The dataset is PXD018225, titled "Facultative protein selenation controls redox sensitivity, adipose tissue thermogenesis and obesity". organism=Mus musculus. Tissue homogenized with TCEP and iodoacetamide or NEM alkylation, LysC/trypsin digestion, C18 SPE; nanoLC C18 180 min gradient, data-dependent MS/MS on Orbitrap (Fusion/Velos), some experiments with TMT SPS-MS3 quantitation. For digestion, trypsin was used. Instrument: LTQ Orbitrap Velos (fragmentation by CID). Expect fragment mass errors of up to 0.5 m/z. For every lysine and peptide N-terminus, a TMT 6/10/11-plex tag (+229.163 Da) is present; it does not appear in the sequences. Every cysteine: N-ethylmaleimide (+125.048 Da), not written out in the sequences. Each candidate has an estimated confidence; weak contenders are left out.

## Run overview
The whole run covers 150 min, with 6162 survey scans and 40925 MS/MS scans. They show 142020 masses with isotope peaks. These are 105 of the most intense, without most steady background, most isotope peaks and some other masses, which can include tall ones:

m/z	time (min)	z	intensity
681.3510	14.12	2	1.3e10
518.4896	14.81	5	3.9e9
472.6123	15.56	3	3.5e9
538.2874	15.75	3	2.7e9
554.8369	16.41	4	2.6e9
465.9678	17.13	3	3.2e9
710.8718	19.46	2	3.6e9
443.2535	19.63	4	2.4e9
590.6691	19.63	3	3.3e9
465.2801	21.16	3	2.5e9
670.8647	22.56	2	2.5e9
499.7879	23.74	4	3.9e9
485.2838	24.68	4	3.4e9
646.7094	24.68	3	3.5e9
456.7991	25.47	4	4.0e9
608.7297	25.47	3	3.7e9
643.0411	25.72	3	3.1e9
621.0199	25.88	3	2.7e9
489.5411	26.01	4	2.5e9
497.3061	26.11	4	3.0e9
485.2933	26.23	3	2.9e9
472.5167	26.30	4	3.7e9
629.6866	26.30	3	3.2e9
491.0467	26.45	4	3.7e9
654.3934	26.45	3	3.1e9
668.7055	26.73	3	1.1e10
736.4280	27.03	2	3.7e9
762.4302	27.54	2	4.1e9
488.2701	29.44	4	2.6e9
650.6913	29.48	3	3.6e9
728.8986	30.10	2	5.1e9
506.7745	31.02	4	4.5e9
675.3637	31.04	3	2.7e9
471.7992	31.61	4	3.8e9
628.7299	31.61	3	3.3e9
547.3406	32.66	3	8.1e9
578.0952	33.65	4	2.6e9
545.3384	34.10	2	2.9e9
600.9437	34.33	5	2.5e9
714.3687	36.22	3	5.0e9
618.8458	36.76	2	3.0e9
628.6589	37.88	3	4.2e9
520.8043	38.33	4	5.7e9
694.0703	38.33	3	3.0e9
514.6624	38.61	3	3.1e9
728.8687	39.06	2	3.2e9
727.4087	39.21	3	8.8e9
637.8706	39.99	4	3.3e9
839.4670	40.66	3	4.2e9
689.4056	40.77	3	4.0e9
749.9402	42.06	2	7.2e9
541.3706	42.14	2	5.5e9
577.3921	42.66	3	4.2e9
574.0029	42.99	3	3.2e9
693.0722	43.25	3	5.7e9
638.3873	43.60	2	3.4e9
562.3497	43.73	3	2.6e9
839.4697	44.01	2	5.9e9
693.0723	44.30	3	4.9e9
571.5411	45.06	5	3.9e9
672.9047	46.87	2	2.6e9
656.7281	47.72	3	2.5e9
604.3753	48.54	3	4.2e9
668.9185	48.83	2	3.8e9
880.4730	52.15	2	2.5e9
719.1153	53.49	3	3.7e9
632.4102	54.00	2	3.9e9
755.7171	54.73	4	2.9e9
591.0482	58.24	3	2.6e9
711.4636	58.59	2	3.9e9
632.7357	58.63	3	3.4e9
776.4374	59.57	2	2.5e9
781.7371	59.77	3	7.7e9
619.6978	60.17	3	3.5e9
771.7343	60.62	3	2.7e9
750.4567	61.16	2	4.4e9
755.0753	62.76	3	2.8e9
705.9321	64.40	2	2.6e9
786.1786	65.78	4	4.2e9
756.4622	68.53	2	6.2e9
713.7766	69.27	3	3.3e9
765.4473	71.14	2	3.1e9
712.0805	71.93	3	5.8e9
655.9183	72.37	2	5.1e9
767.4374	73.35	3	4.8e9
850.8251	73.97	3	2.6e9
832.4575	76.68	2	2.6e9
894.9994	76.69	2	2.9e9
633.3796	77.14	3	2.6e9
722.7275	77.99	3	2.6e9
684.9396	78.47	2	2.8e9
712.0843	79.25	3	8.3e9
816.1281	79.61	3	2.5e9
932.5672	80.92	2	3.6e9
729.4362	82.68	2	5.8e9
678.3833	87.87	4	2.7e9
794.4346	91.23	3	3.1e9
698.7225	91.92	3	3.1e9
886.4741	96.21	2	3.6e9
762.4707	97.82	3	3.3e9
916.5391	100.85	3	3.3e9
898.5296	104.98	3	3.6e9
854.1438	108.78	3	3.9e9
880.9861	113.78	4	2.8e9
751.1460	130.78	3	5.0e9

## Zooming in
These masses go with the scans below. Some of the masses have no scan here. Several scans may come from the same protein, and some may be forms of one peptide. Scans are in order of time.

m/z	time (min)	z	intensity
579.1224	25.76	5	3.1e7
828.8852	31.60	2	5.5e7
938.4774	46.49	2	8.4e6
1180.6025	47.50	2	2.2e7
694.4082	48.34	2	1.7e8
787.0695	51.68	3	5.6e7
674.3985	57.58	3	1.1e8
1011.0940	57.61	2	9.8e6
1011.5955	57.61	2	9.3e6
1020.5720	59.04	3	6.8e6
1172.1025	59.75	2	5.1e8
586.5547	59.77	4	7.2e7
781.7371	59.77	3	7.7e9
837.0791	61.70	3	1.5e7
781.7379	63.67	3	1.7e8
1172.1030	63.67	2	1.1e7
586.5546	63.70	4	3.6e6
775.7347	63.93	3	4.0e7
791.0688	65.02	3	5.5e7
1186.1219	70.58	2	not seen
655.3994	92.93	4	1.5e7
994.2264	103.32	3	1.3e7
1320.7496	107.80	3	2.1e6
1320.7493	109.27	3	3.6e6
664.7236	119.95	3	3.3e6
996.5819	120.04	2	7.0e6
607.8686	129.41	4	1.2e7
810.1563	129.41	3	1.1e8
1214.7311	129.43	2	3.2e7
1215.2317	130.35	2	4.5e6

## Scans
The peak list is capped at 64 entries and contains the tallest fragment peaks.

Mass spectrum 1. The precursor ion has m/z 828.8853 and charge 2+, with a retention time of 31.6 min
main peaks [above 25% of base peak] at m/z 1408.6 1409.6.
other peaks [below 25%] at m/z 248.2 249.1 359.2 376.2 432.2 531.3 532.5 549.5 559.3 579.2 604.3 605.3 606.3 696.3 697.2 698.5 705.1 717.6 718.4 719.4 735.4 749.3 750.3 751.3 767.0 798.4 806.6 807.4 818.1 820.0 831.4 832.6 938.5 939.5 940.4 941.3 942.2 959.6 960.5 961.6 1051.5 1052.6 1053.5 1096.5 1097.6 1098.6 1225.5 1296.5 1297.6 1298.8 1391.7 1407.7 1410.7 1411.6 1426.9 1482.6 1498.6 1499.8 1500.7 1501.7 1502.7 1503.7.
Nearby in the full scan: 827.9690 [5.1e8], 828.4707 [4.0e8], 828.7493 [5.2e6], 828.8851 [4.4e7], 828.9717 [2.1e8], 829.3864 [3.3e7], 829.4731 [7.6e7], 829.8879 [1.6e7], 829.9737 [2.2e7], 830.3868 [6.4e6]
Putative peptide: MAGIDDCYTSAR, 80%
From: Small ribosomal subunit protein uS5 (Rps2, P25444), if the peptide is right
Annotation: {"432.2": "b2", "579.2": "y5-H2O", "604.3": "y10-H2O++", "717.6": "b5", "718.4": "b5 M+1", "807.4": "y6-H2O", "820.0": "parent-H2O++", "832.6": "b6", "940.4": "y7", "941.3": "y7 M+1", "1225.5": "y10", "1296.5": "y11", "1297.6": "y11 M+1", "1482.6": "b11"}

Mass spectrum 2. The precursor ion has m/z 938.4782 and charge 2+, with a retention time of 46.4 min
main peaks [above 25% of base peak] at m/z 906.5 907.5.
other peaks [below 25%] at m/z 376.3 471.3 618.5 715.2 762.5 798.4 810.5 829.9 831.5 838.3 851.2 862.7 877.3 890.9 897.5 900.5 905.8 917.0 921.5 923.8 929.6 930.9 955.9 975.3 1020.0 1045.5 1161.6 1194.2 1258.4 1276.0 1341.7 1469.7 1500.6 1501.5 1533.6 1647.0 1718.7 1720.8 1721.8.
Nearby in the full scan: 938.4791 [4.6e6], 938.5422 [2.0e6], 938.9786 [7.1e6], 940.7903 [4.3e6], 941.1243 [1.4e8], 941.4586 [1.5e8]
Putative peptide: IGAFGYM(+15.99)ECSAK, 90%
From: Transforming protein RhoA (Rhoa, Q9QUI0)
Annotation: {"929.6": "parent-H2O++", "1258.4": "y8", "1533.6": "y11"}

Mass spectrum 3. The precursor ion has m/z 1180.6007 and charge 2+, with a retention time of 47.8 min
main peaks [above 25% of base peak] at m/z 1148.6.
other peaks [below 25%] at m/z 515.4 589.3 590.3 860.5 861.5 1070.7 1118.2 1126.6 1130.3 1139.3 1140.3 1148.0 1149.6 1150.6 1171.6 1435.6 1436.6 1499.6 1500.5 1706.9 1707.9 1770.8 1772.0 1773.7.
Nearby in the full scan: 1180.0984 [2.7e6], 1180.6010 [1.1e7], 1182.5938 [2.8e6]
Putative peptide: KGTDIM(+15.99)YTGTLDCWR selected as M+1, 60%
From: ADP/ATP translocase 2 (Slc25a5, P51881), if the peptide is right
Annotation: {"589.3": "y3", "860.5": "b4", "861.5": "b4 M+1", "1770.8": "b12"}

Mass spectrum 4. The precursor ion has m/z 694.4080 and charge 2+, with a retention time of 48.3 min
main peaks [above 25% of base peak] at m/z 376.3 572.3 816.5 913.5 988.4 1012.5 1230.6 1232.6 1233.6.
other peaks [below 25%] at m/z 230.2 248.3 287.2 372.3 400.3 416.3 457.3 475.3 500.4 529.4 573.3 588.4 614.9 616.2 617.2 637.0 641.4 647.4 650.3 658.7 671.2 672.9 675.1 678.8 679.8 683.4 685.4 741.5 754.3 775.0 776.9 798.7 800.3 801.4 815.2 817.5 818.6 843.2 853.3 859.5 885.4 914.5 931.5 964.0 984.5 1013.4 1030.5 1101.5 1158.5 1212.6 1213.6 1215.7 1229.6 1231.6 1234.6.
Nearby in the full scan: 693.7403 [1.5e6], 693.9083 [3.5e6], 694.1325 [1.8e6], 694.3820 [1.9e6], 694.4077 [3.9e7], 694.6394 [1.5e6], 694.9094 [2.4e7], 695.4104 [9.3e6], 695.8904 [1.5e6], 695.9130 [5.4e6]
Putative peptide: GLGDCLVK, 99%
From: ADP/ATP translocase 2 (Slc25a5, P51881)
Annotation: {"287.2": "b1", "372.3": "a2", "376.3": "y1", "400.3": "b2", "475.3": "y2", "572.3": "b4", "573.3": "b4 M+1", "588.4": "y3", "685.4": "parent-H2O++", "800.3": "b5", "801.4": "b5 M+1", "816.5": "y4", "817.5": "y4 M+1", "885.4": "a6", "913.5": "b6", "931.5": "y5", "984.5": "a7", "988.4": "y6", "1012.5": "b7", "1013.4": "b7 M+1", "1101.5": "y7"}

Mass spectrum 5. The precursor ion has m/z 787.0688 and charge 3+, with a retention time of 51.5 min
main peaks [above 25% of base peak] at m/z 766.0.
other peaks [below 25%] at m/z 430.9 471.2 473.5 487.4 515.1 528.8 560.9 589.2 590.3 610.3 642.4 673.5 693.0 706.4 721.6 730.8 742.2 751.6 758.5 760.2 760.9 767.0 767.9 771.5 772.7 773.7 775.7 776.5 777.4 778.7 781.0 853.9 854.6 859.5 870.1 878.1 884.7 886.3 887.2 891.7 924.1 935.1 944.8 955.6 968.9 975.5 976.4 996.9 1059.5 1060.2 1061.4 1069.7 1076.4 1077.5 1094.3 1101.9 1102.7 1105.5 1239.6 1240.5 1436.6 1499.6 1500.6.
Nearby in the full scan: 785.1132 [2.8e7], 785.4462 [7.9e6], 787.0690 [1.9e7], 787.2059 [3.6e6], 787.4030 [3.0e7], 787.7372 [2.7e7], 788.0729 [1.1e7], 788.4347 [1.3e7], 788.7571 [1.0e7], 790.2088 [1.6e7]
Putative peptide: KGTDIM(+15.99)YTGTLDCWR, 99%
From: ADP/ATP translocase 2 (Slc25a5, P51881)
Annotation: {"430.9": "b4++", "487.4": "b5++", "560.9": "b6++", "589.2": "y3", "590.3": "y3 M+1", "693.0": "b8++", "886.3": "b12++", "975.5": "y7", "976.4": "y7 M+1", "1059.5": "y8-NH3", "1102.7": "b6-H2O"}

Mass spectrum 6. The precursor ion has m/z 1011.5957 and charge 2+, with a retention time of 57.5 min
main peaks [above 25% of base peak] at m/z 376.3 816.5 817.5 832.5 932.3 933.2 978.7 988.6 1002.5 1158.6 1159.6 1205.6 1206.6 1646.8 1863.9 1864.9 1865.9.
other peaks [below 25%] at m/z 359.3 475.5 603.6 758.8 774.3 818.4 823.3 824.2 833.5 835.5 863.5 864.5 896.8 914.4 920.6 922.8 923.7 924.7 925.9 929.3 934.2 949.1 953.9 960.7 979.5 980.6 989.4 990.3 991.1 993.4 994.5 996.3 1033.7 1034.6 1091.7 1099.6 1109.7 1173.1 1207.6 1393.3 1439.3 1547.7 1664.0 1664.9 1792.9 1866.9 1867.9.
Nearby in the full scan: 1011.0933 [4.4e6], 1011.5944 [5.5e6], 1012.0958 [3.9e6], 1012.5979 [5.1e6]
Putative peptide: EFKGLGDCLVK selected as M+1, 99%
From: ADP/ATP translocase 2 (Slc25a5, P51881)
Annotation: {"376.3": "y1", "475.5": "y2", "816.5": "y4", "832.5": "y10++", "835.5": "a3", "863.5": "b3", "914.4": "y5-NH3", "920.6": "b4", "988.6": "y6", "1033.7": "b5", "1158.6": "y8", "1205.6": "b7"}

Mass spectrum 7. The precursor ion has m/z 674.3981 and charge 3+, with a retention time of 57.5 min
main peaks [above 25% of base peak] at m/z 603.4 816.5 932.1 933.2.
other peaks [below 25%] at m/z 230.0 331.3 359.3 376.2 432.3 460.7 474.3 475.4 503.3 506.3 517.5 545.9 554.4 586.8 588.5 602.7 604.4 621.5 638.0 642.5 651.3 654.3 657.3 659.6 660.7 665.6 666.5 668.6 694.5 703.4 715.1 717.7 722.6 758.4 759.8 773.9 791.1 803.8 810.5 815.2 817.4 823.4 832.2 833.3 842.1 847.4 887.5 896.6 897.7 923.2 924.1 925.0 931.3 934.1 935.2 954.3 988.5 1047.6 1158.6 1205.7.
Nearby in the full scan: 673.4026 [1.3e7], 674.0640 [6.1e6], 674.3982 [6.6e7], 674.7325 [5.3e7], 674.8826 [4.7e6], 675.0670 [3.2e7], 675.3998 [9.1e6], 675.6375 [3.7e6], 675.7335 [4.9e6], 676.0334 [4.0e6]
Against scan 4, the neutral mass is about 633.37 Da heavier. Recurring here: scan 4's y1, y2, y3, y4 and y6. Moved by the same mass: scan 4's b4 to 1205.7 (b7 here).
Putative peptide: EFKGLGDCLVK, 99%
From: ADP/ATP translocase 2 (Slc25a5, P51881)
Annotation: {"331.3": "a1", "376.2": "y1", "475.4": "y2", "506.3": "b2", "517.5": "b5++", "545.9": "b6++", "588.5": "y3", "603.4": "b7++", "717.7": "b8++", "758.4": "y9++", "773.9": "b9++", "816.5": "y4", "817.4": "y4 M+1", "823.4": "b10++", "832.2": "y10++", "988.5": "y6", "1158.6": "y8", "1205.7": "b7"}

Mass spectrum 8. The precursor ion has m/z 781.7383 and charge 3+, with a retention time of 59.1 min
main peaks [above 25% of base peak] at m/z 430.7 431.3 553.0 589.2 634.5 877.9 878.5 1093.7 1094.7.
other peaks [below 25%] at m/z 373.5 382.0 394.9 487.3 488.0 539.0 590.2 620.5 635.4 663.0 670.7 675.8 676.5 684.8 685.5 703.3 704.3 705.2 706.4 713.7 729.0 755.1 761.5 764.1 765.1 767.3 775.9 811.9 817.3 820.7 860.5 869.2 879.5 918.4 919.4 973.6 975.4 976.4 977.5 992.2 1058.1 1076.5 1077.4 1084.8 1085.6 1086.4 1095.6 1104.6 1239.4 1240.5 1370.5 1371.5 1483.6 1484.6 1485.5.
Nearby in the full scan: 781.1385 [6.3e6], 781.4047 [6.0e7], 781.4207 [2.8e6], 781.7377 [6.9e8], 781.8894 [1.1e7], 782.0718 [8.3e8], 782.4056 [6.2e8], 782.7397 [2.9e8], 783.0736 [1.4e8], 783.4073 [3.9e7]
Relative to scan 5, the neutral mass is about 15.99 Da lighter. Recurring here: that scan's b4++, b5++, y3 and y7. Moved by the same mass, divided by the ion's charge: that scan's b6++ to 553.0, b8++ to 684.8, b12++ to 877.9.
Putative peptide: KGTDIMYTGTLDCWR, 99%
From: ADP/ATP translocase 2 (Slc25a5, P51881)
Annotation: {"430.7": "b4++", "487.3": "b5++", "539.0": "y8++", "553.0": "b6++", "589.2": "y3", "590.2": "y3 M+1", "620.5": "y9++", "634.5": "b7++", "675.8": "b8-H2O++", "684.8": "b8++", "704.3": "y4", "713.7": "b9++", "755.1": "b10-H2O++", "764.1": "b10++", "817.3": "y5", "820.7": "b11++", "860.5": "b4", "877.9": "b12++", "918.4": "y6", "973.6": "b5", "975.4": "y7", "976.4": "y7 M+1", "992.2": "b13++", "1076.5": "y8", "1077.4": "y8 M+1", "1104.6": "b6", "1239.4": "y9", "1240.5": "y9 M+1", "1370.5": "y10", "1483.6": "y11"}

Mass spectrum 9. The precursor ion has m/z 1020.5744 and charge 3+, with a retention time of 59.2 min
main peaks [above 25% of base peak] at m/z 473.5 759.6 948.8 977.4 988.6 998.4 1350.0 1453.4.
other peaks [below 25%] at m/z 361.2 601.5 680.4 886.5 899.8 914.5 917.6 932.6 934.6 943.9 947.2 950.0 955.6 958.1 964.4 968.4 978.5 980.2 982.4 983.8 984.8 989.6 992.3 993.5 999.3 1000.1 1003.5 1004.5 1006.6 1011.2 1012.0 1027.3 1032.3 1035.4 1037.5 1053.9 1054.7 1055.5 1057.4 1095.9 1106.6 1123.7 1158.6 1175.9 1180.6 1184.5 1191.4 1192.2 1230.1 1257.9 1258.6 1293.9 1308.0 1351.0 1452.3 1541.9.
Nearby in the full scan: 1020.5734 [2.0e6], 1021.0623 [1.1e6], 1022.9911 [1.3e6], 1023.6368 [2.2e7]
Putative peptide: MPSFGVSAPGKPSQEASLEVGAPK selected as M+1, 99%
From: AHNAK nucleoprotein 2 (Ahnak2, A0A7N9VR94)
Annotation: {"361.2": "b1", "473.5": "y2", "601.5": "y4", "759.6": "b11++", "917.6": "b7-H2O", "980.2": "b15++", "988.6": "b8-H2O", "989.6": "b8-H2O M+1", "1006.6": "b8", "1027.3": "y16++", "1106.6": "y18++ or b18-H2O++", "1184.5": "y20++", "1230.1": "b20++ or y10", "1257.9": "y21++", "1258.6": "b21++", "1293.9": "b22++", "1350.0": "y23++", "1541.9": "y13"}

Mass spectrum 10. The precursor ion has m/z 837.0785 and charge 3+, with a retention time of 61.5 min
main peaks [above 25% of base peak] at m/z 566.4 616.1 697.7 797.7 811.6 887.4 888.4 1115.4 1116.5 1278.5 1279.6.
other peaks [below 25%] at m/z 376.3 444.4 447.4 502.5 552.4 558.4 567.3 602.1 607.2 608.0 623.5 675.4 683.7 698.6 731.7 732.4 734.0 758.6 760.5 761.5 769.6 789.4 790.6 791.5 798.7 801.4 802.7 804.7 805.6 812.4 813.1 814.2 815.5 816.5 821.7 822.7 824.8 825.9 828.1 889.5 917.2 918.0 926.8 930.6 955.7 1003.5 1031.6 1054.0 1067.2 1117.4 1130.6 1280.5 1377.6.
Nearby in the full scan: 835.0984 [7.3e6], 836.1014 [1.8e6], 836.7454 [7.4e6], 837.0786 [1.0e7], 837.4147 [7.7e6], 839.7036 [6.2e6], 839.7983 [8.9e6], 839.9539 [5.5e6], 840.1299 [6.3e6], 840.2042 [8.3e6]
Putative peptide: unidentified

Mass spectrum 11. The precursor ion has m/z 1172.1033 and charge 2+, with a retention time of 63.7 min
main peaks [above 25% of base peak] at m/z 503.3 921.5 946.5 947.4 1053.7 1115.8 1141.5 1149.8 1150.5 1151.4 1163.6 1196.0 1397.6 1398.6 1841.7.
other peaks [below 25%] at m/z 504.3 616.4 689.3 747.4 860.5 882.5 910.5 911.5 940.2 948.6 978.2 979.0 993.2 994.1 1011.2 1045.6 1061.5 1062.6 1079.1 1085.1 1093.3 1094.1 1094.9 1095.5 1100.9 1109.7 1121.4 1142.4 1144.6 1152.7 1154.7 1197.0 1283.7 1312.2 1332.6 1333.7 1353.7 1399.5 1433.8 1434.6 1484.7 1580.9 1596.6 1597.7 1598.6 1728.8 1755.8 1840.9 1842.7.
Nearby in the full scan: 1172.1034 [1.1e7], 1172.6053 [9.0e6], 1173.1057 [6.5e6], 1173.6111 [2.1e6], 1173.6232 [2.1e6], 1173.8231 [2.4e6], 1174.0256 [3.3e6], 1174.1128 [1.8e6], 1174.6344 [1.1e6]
Putative peptide: GTDIMYTGTLDCWRK, 99%
From: ADP/ATP translocase 2 (Slc25a5, P51881)
Annotation: {"503.3": "b3", "504.3": "b3 M+1", "616.4": "b4", "747.4": "b5", "882.5": "a6", "910.5": "b6", "946.5": "y4", "947.4": "y4 M+1", "1061.5": "y5", "1332.6": "y8", "1397.6": "b11", "1398.6": "b11 M+1", "1433.8": "y9", "1596.6": "y10", "1840.9": "y12"}

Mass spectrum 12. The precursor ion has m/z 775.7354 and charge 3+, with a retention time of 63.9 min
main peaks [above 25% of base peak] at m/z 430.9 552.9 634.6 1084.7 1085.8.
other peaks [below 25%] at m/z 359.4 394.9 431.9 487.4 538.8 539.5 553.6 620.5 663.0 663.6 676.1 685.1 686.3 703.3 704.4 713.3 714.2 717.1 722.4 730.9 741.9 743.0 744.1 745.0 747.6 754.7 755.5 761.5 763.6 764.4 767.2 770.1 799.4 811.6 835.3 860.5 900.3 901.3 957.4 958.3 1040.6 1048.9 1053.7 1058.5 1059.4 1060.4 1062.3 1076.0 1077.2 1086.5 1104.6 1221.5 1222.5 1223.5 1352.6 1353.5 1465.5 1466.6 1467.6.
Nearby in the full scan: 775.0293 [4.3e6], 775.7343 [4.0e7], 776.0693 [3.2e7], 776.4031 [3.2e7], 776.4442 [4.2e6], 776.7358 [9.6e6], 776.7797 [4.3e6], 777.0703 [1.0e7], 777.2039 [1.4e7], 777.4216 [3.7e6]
Putative peptide: no peptide assigned

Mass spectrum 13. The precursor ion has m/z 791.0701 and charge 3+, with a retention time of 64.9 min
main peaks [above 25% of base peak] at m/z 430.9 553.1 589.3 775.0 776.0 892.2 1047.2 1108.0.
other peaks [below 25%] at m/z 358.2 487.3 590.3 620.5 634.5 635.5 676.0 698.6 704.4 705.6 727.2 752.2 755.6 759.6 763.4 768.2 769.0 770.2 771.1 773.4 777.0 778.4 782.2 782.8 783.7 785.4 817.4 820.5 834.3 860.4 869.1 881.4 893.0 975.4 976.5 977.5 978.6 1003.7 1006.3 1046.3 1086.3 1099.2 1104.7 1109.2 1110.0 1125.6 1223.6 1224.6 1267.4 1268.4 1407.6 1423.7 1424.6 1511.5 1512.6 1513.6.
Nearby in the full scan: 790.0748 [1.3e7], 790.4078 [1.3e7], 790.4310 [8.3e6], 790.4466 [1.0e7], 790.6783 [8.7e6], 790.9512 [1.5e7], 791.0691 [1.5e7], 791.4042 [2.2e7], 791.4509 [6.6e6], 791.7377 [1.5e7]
Relative to scan 8, the neutral mass is about 28.00 Da heavier. Shared peaks include scan 8's b4, b4++, b5++, b6, y3, y4, y5 and y7. Shifted by that mass, divided by the ion's charge: scan 8's b10++ to 778.4, b12++ to 892.2, b13++ to 1006.3, y9 to 1267.4, y11 to 1511.5.
Putative peptide: KGTDIMYT(+27.99)GTLDCWR, 80%
From: ADP/ATP translocase 2 (Slc25a5, P51881), if the peptide is right
Annotation: {"430.9": "b4++", "487.3": "b5++", "553.1": "b6++ or y8++", "589.3": "y3", "590.3": "y3 M+1", "634.5": "y9++ or b7++", "704.4": "y4", "769.0": "b10-H2O++", "778.4": "b10++", "785.4": "parent-H2O+++", "817.4": "y5", "860.4": "b4", "892.2": "b12++", "975.4": "y7", "976.5": "y7 M+1", "1006.3": "b13++", "1099.2": "b14++", "1104.7": "b6", "1267.4": "y9", "1511.5": "y11", "1512.6": "y11 M+1"}

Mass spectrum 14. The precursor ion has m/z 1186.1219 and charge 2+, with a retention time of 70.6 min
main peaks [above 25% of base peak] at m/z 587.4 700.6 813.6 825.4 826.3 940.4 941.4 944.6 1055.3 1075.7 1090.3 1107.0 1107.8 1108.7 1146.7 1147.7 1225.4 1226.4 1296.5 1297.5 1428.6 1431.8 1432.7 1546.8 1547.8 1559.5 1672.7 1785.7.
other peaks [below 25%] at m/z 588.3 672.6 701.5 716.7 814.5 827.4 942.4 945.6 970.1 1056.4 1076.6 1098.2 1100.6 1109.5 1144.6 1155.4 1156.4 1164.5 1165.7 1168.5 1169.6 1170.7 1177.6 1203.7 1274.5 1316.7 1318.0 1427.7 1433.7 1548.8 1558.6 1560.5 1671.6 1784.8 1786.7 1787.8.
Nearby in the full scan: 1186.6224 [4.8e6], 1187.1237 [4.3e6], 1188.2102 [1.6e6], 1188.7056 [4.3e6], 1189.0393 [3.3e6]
Putative peptide: KLLMMAGIDDCYTSAR, 99%
From: Small ribosomal subunit protein uS5 (Rps2, P25444)
Annotation: {"587.4": "b1", "588.3": "b1 M+1", "672.6": "a2", "700.6": "b2", "701.5": "b2 M+1", "813.6": "b3", "814.5": "b3 M+1", "825.4": "y6", "940.4": "y7", "941.4": "y7 M+1", "944.6": "b4", "945.6": "b4 M+1", "1055.3": "y8", "1056.4": "y8 M+1", "1075.7": "b5", "1146.7": "b6", "1147.7": "b6 M+1", "1168.5": "y9", "1169.6": "y9 M+1", "1203.7": "b7", "1225.4": "y10", "1296.5": "y11", "1297.5": "y11 M+1", "1316.7": "b8", "1427.7": "y12", "1431.8": "b9", "1546.8": "b10", "1558.6": "y13", "1671.6": "y14", "1784.8": "y15"}

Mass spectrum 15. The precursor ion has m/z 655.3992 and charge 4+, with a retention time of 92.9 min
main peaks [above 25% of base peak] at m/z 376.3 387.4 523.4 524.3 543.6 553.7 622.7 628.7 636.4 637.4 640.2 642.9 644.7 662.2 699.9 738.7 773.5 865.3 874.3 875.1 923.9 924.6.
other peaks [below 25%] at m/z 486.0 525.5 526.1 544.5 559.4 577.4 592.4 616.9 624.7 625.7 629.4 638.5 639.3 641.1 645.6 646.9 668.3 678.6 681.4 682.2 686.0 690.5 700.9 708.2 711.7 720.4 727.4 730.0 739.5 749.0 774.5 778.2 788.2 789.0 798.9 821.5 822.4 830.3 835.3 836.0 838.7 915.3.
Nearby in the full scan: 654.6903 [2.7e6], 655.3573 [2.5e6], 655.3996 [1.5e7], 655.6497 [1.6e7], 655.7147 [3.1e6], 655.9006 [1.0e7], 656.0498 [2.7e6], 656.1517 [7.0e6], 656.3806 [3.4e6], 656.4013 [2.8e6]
Putative peptide: GVNLKDYLNVTAVHLFK, 99%
From: Coagulation factor XIII A chain (F13a1, Q8BH61)
Annotation: {"376.3": "y1", "387.4": "y4++", "486.0": "b5++", "523.4": "y2", "524.3": "y2 M+1", "543.6": "b6++", "629.4": "y9++", "636.4": "y3", "637.4": "y3 M+1", "681.4": "b8++", "686.0": "y10++", "738.7": "b9++", "773.5": "y4", "774.5": "y4 M+1", "788.2": "b10++", "838.7": "b11++", "874.3": "b12++", "923.9": "b13++"}

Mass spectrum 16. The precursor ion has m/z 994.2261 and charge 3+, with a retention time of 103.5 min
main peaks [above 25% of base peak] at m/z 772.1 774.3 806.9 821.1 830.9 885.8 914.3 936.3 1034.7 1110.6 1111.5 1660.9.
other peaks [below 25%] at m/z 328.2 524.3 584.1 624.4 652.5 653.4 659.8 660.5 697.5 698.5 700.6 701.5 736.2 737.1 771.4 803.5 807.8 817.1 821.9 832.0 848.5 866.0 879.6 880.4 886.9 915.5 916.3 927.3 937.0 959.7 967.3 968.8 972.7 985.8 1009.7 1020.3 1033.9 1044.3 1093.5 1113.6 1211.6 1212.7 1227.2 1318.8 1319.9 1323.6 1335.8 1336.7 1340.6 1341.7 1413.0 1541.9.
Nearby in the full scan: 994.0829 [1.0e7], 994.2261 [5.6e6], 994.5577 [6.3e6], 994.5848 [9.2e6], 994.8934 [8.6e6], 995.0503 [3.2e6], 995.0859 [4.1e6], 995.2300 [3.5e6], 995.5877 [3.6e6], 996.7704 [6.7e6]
Putative peptide: KTDPWSLLAAVETPVPSDLQAQR, 90%
From: Superkiller complex protein 2 (Skic2, Q6NZR5)
Annotation: {"660.5": "a2", "700.6": "b8++", "736.2": "b9++", "771.4": "b10++", "803.5": "b3", "817.1": "y7", "821.1": "b11++", "885.8": "b12++", "914.3": "y8", "915.5": "y8 M+1", "936.3": "b13++", "1033.9": "b15++", "1093.5": "y10-NH3", "1110.6": "y10", "1111.5": "y10 M+1", "1211.6": "y11", "1212.7": "y11 M+1", "1323.6": "y12-NH3", "1340.6": "y12", "1341.7": "y12 M+1", "1541.9": "b10"}

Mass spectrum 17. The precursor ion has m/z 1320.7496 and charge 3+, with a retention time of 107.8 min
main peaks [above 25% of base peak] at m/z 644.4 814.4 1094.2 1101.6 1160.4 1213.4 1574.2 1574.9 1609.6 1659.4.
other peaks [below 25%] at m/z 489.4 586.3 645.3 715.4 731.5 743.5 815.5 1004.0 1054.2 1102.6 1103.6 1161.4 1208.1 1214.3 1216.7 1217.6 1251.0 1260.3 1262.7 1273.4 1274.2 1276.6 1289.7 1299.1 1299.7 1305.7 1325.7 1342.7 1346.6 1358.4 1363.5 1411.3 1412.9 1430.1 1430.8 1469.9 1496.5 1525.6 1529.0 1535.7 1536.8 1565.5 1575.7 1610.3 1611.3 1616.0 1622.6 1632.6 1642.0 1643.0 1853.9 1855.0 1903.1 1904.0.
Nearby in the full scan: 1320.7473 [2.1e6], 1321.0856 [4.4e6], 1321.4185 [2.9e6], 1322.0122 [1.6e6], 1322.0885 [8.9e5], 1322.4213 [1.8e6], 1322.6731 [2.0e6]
Putative peptide: VEADVAPPQVQGDLKTPDLSVQLPSADLELK, 99%
From: AHNAK nucleoprotein 2 (Ahnak2, A0A7N9VR94)
Annotation: {"489.4": "y2", "644.4": "b4", "645.3": "b4 M+1", "715.4": "a5", "731.5": "y4", "743.5": "b5", "814.4": "b6", "815.5": "b6 M+1", "1004.0": "b15++", "1054.2": "b16++", "1101.6": "y8", "1160.4": "b18++", "1208.1": "b19-NH3++ or b19-H2O++", "1213.4": "y18++", "1216.7": "b19++", "1260.3": "b20++", "1299.7": "y20++", "1325.7": "y10-NH3", "1342.7": "y10", "1346.6": "b11-NH3", "1363.5": "y21++", "1412.9": "y22++", "1430.1": "b23++", "1469.9": "b24-H2O++", "1525.6": "y24++", "1529.0": "y12", "1535.7": "b13", "1536.8": "b13 M+1", "1574.2": "y25++", "1609.6": "y26++", "1642.0": "y13", "1643.0": "y13 M+1", "1659.4": "y27++", "1853.9": "y15", "1855.0": "y15 M+1"}

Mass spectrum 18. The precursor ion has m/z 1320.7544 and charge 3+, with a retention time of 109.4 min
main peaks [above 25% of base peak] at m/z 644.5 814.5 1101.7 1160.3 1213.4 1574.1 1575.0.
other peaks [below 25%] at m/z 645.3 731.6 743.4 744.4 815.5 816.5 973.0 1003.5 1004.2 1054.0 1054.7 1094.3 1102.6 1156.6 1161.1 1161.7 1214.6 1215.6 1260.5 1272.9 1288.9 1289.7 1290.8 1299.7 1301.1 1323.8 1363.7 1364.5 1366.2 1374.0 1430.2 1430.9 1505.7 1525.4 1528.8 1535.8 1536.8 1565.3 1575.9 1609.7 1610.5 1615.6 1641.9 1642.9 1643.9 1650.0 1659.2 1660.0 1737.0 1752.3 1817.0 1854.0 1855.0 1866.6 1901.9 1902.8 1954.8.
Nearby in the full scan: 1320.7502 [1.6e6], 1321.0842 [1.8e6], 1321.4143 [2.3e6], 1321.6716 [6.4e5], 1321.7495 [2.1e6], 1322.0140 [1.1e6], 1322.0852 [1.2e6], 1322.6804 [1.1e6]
The same precursor as scan 17, but 2 min later. The peaks in common include scan 17's y13, y15, y18++, y20++, y24++, y25++, y26++ and y27++.
Putative peptide: VEADVAPPQVQGDLKTPDLSVQLPSADLELK, 99%
From: AHNAK nucleoprotein 2 (Ahnak2, A0A7N9VR94)
Annotation: {"644.5": "b4", "645.3": "b4 M+1", "731.6": "y4", "743.4": "b5", "744.4": "b5 M+1", "814.5": "b6", "815.5": "b6 M+1", "1003.5": "b15++", "1054.0": "b16++", "1101.7": "y8", "1156.6": "y17++", "1160.3": "b18++", "1213.4": "y18++", "1260.5": "b20++", "1299.7": "y20++", "1301.1": "b21-H2O++ or b21-NH3++", "1363.7": "b11 or y21++", "1374.0": "b22++", "1430.2": "b23++", "1525.4": "y24++", "1528.8": "y12", "1535.8": "b13", "1536.8": "b13 M+1", "1574.1": "y25++", "1609.7": "y26++", "1615.6": "b27++", "1641.9": "y13", "1642.9": "y13 M+1", "1650.0": "y27-H2O++", "1659.2": "y27++", "1752.3": "y29++", "1854.0": "y15", "1855.0": "y15 M+1"}

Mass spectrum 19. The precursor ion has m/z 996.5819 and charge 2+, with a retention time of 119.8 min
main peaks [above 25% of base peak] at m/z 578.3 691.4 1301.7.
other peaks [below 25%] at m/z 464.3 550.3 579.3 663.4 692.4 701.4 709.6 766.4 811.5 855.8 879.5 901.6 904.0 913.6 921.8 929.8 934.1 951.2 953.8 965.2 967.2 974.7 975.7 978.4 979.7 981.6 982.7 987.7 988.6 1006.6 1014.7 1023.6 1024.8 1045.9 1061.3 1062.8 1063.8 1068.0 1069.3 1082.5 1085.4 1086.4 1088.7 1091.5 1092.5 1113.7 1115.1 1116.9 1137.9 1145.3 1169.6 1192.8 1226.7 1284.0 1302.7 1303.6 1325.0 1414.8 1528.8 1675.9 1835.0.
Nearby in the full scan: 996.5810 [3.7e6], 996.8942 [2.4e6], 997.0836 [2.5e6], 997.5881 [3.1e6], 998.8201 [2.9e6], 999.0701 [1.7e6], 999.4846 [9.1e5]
Putative peptide: SFNIPLLVLGGGGYTVR, 99%
From: Histone deacetylase 3 (Hdac3, O88895)
Annotation: {"464.3": "b2", "550.3": "a3", "578.3": "b3", "579.3": "b3 M+1", "663.4": "a4", "691.4": "b4", "766.4": "y8", "879.5": "y9", "901.6": "b6", "978.4": "y10", "987.7": "parent-H2O++", "1014.7": "b7", "1091.5": "y11", "1113.7": "b8", "1226.7": "b9", "1301.7": "y13", "1302.7": "y13 M+1", "1414.8": "y14", "1528.8": "y15", "1675.9": "y16"}

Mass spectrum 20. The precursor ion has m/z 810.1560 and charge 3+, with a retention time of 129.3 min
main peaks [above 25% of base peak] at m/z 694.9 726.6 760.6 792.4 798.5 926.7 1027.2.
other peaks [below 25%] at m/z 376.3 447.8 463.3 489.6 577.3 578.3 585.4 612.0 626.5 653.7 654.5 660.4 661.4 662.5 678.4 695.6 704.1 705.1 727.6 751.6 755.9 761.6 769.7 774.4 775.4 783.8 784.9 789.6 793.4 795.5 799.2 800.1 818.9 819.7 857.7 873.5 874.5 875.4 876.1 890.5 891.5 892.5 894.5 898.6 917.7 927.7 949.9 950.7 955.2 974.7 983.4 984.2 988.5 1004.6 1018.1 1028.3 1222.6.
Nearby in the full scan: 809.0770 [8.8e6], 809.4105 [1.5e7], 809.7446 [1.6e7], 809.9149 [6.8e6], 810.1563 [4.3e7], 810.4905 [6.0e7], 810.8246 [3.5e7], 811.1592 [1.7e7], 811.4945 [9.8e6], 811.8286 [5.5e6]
Putative peptide: LLEPLVTQVTTLVNTNSK, 99%
From: Catenin alpha-1 (Ctnna1, P26231)
Annotation: {"376.3": "y1", "463.3": "y2", "577.3": "y3", "578.3": "y3 M+1", "585.4": "b3", "612.0": "b9++", "660.4": "y4-H2O", "661.4": "y4-NH3", "662.5": "b10++", "678.4": "y4", "704.1": "b11-H2O++", "760.6": "b12-H2O++", "769.7": "b12++", "774.4": "y5-H2O", "792.4": "y5", "793.4": "y5 M+1", "795.5": "b5", "818.9": "b13++", "873.5": "y6-H2O", "874.5": "y6-NH3 or y14++", "876.1": "b14++", "891.5": "y6", "892.5": "y6 M+1", "894.5": "b6", "926.7": "b15++", "1004.6": "y7", "1018.1": "b17-H2O++", "1027.2": "b17++", "1222.6": "b9"}

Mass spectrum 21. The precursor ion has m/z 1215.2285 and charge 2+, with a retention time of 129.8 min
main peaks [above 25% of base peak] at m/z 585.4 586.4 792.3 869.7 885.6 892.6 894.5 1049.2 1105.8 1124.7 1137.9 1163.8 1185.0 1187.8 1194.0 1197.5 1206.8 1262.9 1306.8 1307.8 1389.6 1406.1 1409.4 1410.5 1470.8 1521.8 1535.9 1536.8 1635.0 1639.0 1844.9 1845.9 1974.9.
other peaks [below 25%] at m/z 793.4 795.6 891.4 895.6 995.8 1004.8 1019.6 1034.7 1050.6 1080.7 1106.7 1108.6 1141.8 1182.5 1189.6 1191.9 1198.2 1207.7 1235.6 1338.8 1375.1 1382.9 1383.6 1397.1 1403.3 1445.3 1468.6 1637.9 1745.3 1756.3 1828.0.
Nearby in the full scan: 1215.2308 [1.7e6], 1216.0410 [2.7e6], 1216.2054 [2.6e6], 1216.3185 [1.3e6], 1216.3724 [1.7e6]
Relative to scan 20, the neutral mass is about 1.00 Da heavier. The peaks in common include that scan's b3, b5, b6, y5, y6 and y7.
Putative peptide: LLEPLVTQ(+0.98)VTTLVNTNSK, 80%
From: Catenin alpha-1 (Ctnna1, P26231), if the peptide is right
Annotation: {"585.4": "b3", "792.3": "y5", "793.4": "y5 M+1", "795.6": "b5", "891.4": "y6", "894.5": "b6", "995.8": "b7", "1004.8": "y7", "1105.8": "y8", "1124.7": "b8", "1306.8": "b10-H2O", "1535.9": "y12", "1635.0": "y13", "1637.9": "b13", "1828.0": "y15-NH3", "1844.9": "y15", "1845.9": "y15 M+1"}

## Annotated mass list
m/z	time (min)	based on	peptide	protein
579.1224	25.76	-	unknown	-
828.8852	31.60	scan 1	MAGIDDCYTSAR (uncertain)	Rps2, if the peptide is right
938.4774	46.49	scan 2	IGAFGYM(+15.99)ECSAK	Rhoa
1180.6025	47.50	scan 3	KGTDIM(+15.99)YTGTLDCWR selected as M+1 (uncertain)	Slc25a5, if the peptide is right
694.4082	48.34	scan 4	GLGDCLVK	Slc25a5
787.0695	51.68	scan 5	KGTDIM(+15.99)YTGTLDCWR	Slc25a5
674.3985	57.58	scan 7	EFKGLGDCLVK	Slc25a5
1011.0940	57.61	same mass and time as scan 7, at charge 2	EFKGLGDCLVK	Slc25a5
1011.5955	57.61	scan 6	EFKGLGDCLVK selected as M+1	Slc25a5
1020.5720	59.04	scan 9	MPSFGVSAPGKPSQEASLEVGAPK selected as M+1	Ahnak2
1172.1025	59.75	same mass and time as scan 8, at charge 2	KGTDIMYTGTLDCWR	Slc25a5
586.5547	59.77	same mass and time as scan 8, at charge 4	KGTDIMYTGTLDCWR	Slc25a5
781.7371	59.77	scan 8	KGTDIMYTGTLDCWR	Slc25a5
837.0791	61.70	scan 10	unknown	-
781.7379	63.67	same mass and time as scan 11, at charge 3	GTDIMYTGTLDCWRK	Slc25a5
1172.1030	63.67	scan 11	GTDIMYTGTLDCWRK	Slc25a5
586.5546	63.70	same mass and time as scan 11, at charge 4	GTDIMYTGTLDCWRK	Slc25a5
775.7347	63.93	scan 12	unknown	-
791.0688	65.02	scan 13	KGTDIMYT(+27.99)GTLDCWR (uncertain)	Slc25a5, if the peptide is right
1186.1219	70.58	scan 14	KLLMMAGIDDCYTSAR	Rps2
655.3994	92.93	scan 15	GVNLKDYLNVTAVHLFK	F13a1
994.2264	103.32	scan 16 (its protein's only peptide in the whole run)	KTDPWSLLAAVETPVPSDLQAQR	Skic2 (rests on one peptide)
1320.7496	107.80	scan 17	VEADVAPPQVQGDLKTPDLSVQLPSADLELK	Ahnak2
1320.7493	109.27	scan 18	VEADVAPPQVQGDLKTPDLSVQLPSADLELK	Ahnak2
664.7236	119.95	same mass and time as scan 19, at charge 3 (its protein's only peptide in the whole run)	SFNIPLLVLGGGGYTVR	Hdac3 (rests on one peptide)
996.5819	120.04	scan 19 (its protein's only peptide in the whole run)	SFNIPLLVLGGGGYTVR	Hdac3 (rests on one peptide)
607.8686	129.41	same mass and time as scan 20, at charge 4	LLEPLVTQVTTLVNTNSK	Ctnna1
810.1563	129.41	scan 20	LLEPLVTQVTTLVNTNSK	Ctnna1
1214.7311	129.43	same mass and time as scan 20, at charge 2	LLEPLVTQVTTLVNTNSK	Ctnna1
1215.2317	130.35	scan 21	LLEPLVTQ(+0.98)VTTLVNTNSK (uncertain)	Ctnna1, if the peptide is right

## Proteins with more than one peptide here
- Scans 4, 5, 6, 7, 8 and 11: 4 peptides of ADP/ATP translocase 2 (Slc25a5, P51881). These scans cover residues 153-163 and 245-260 of its 298 residues. Scans 3 and 13 may belong here too.
- Scans 9, 17 and 18: 2 peptides of AHNAK nucleoprotein 2 (Ahnak2, A0A7N9VR94). These scans cover residues 525-555 and 1711-1734 of its 3501 residues.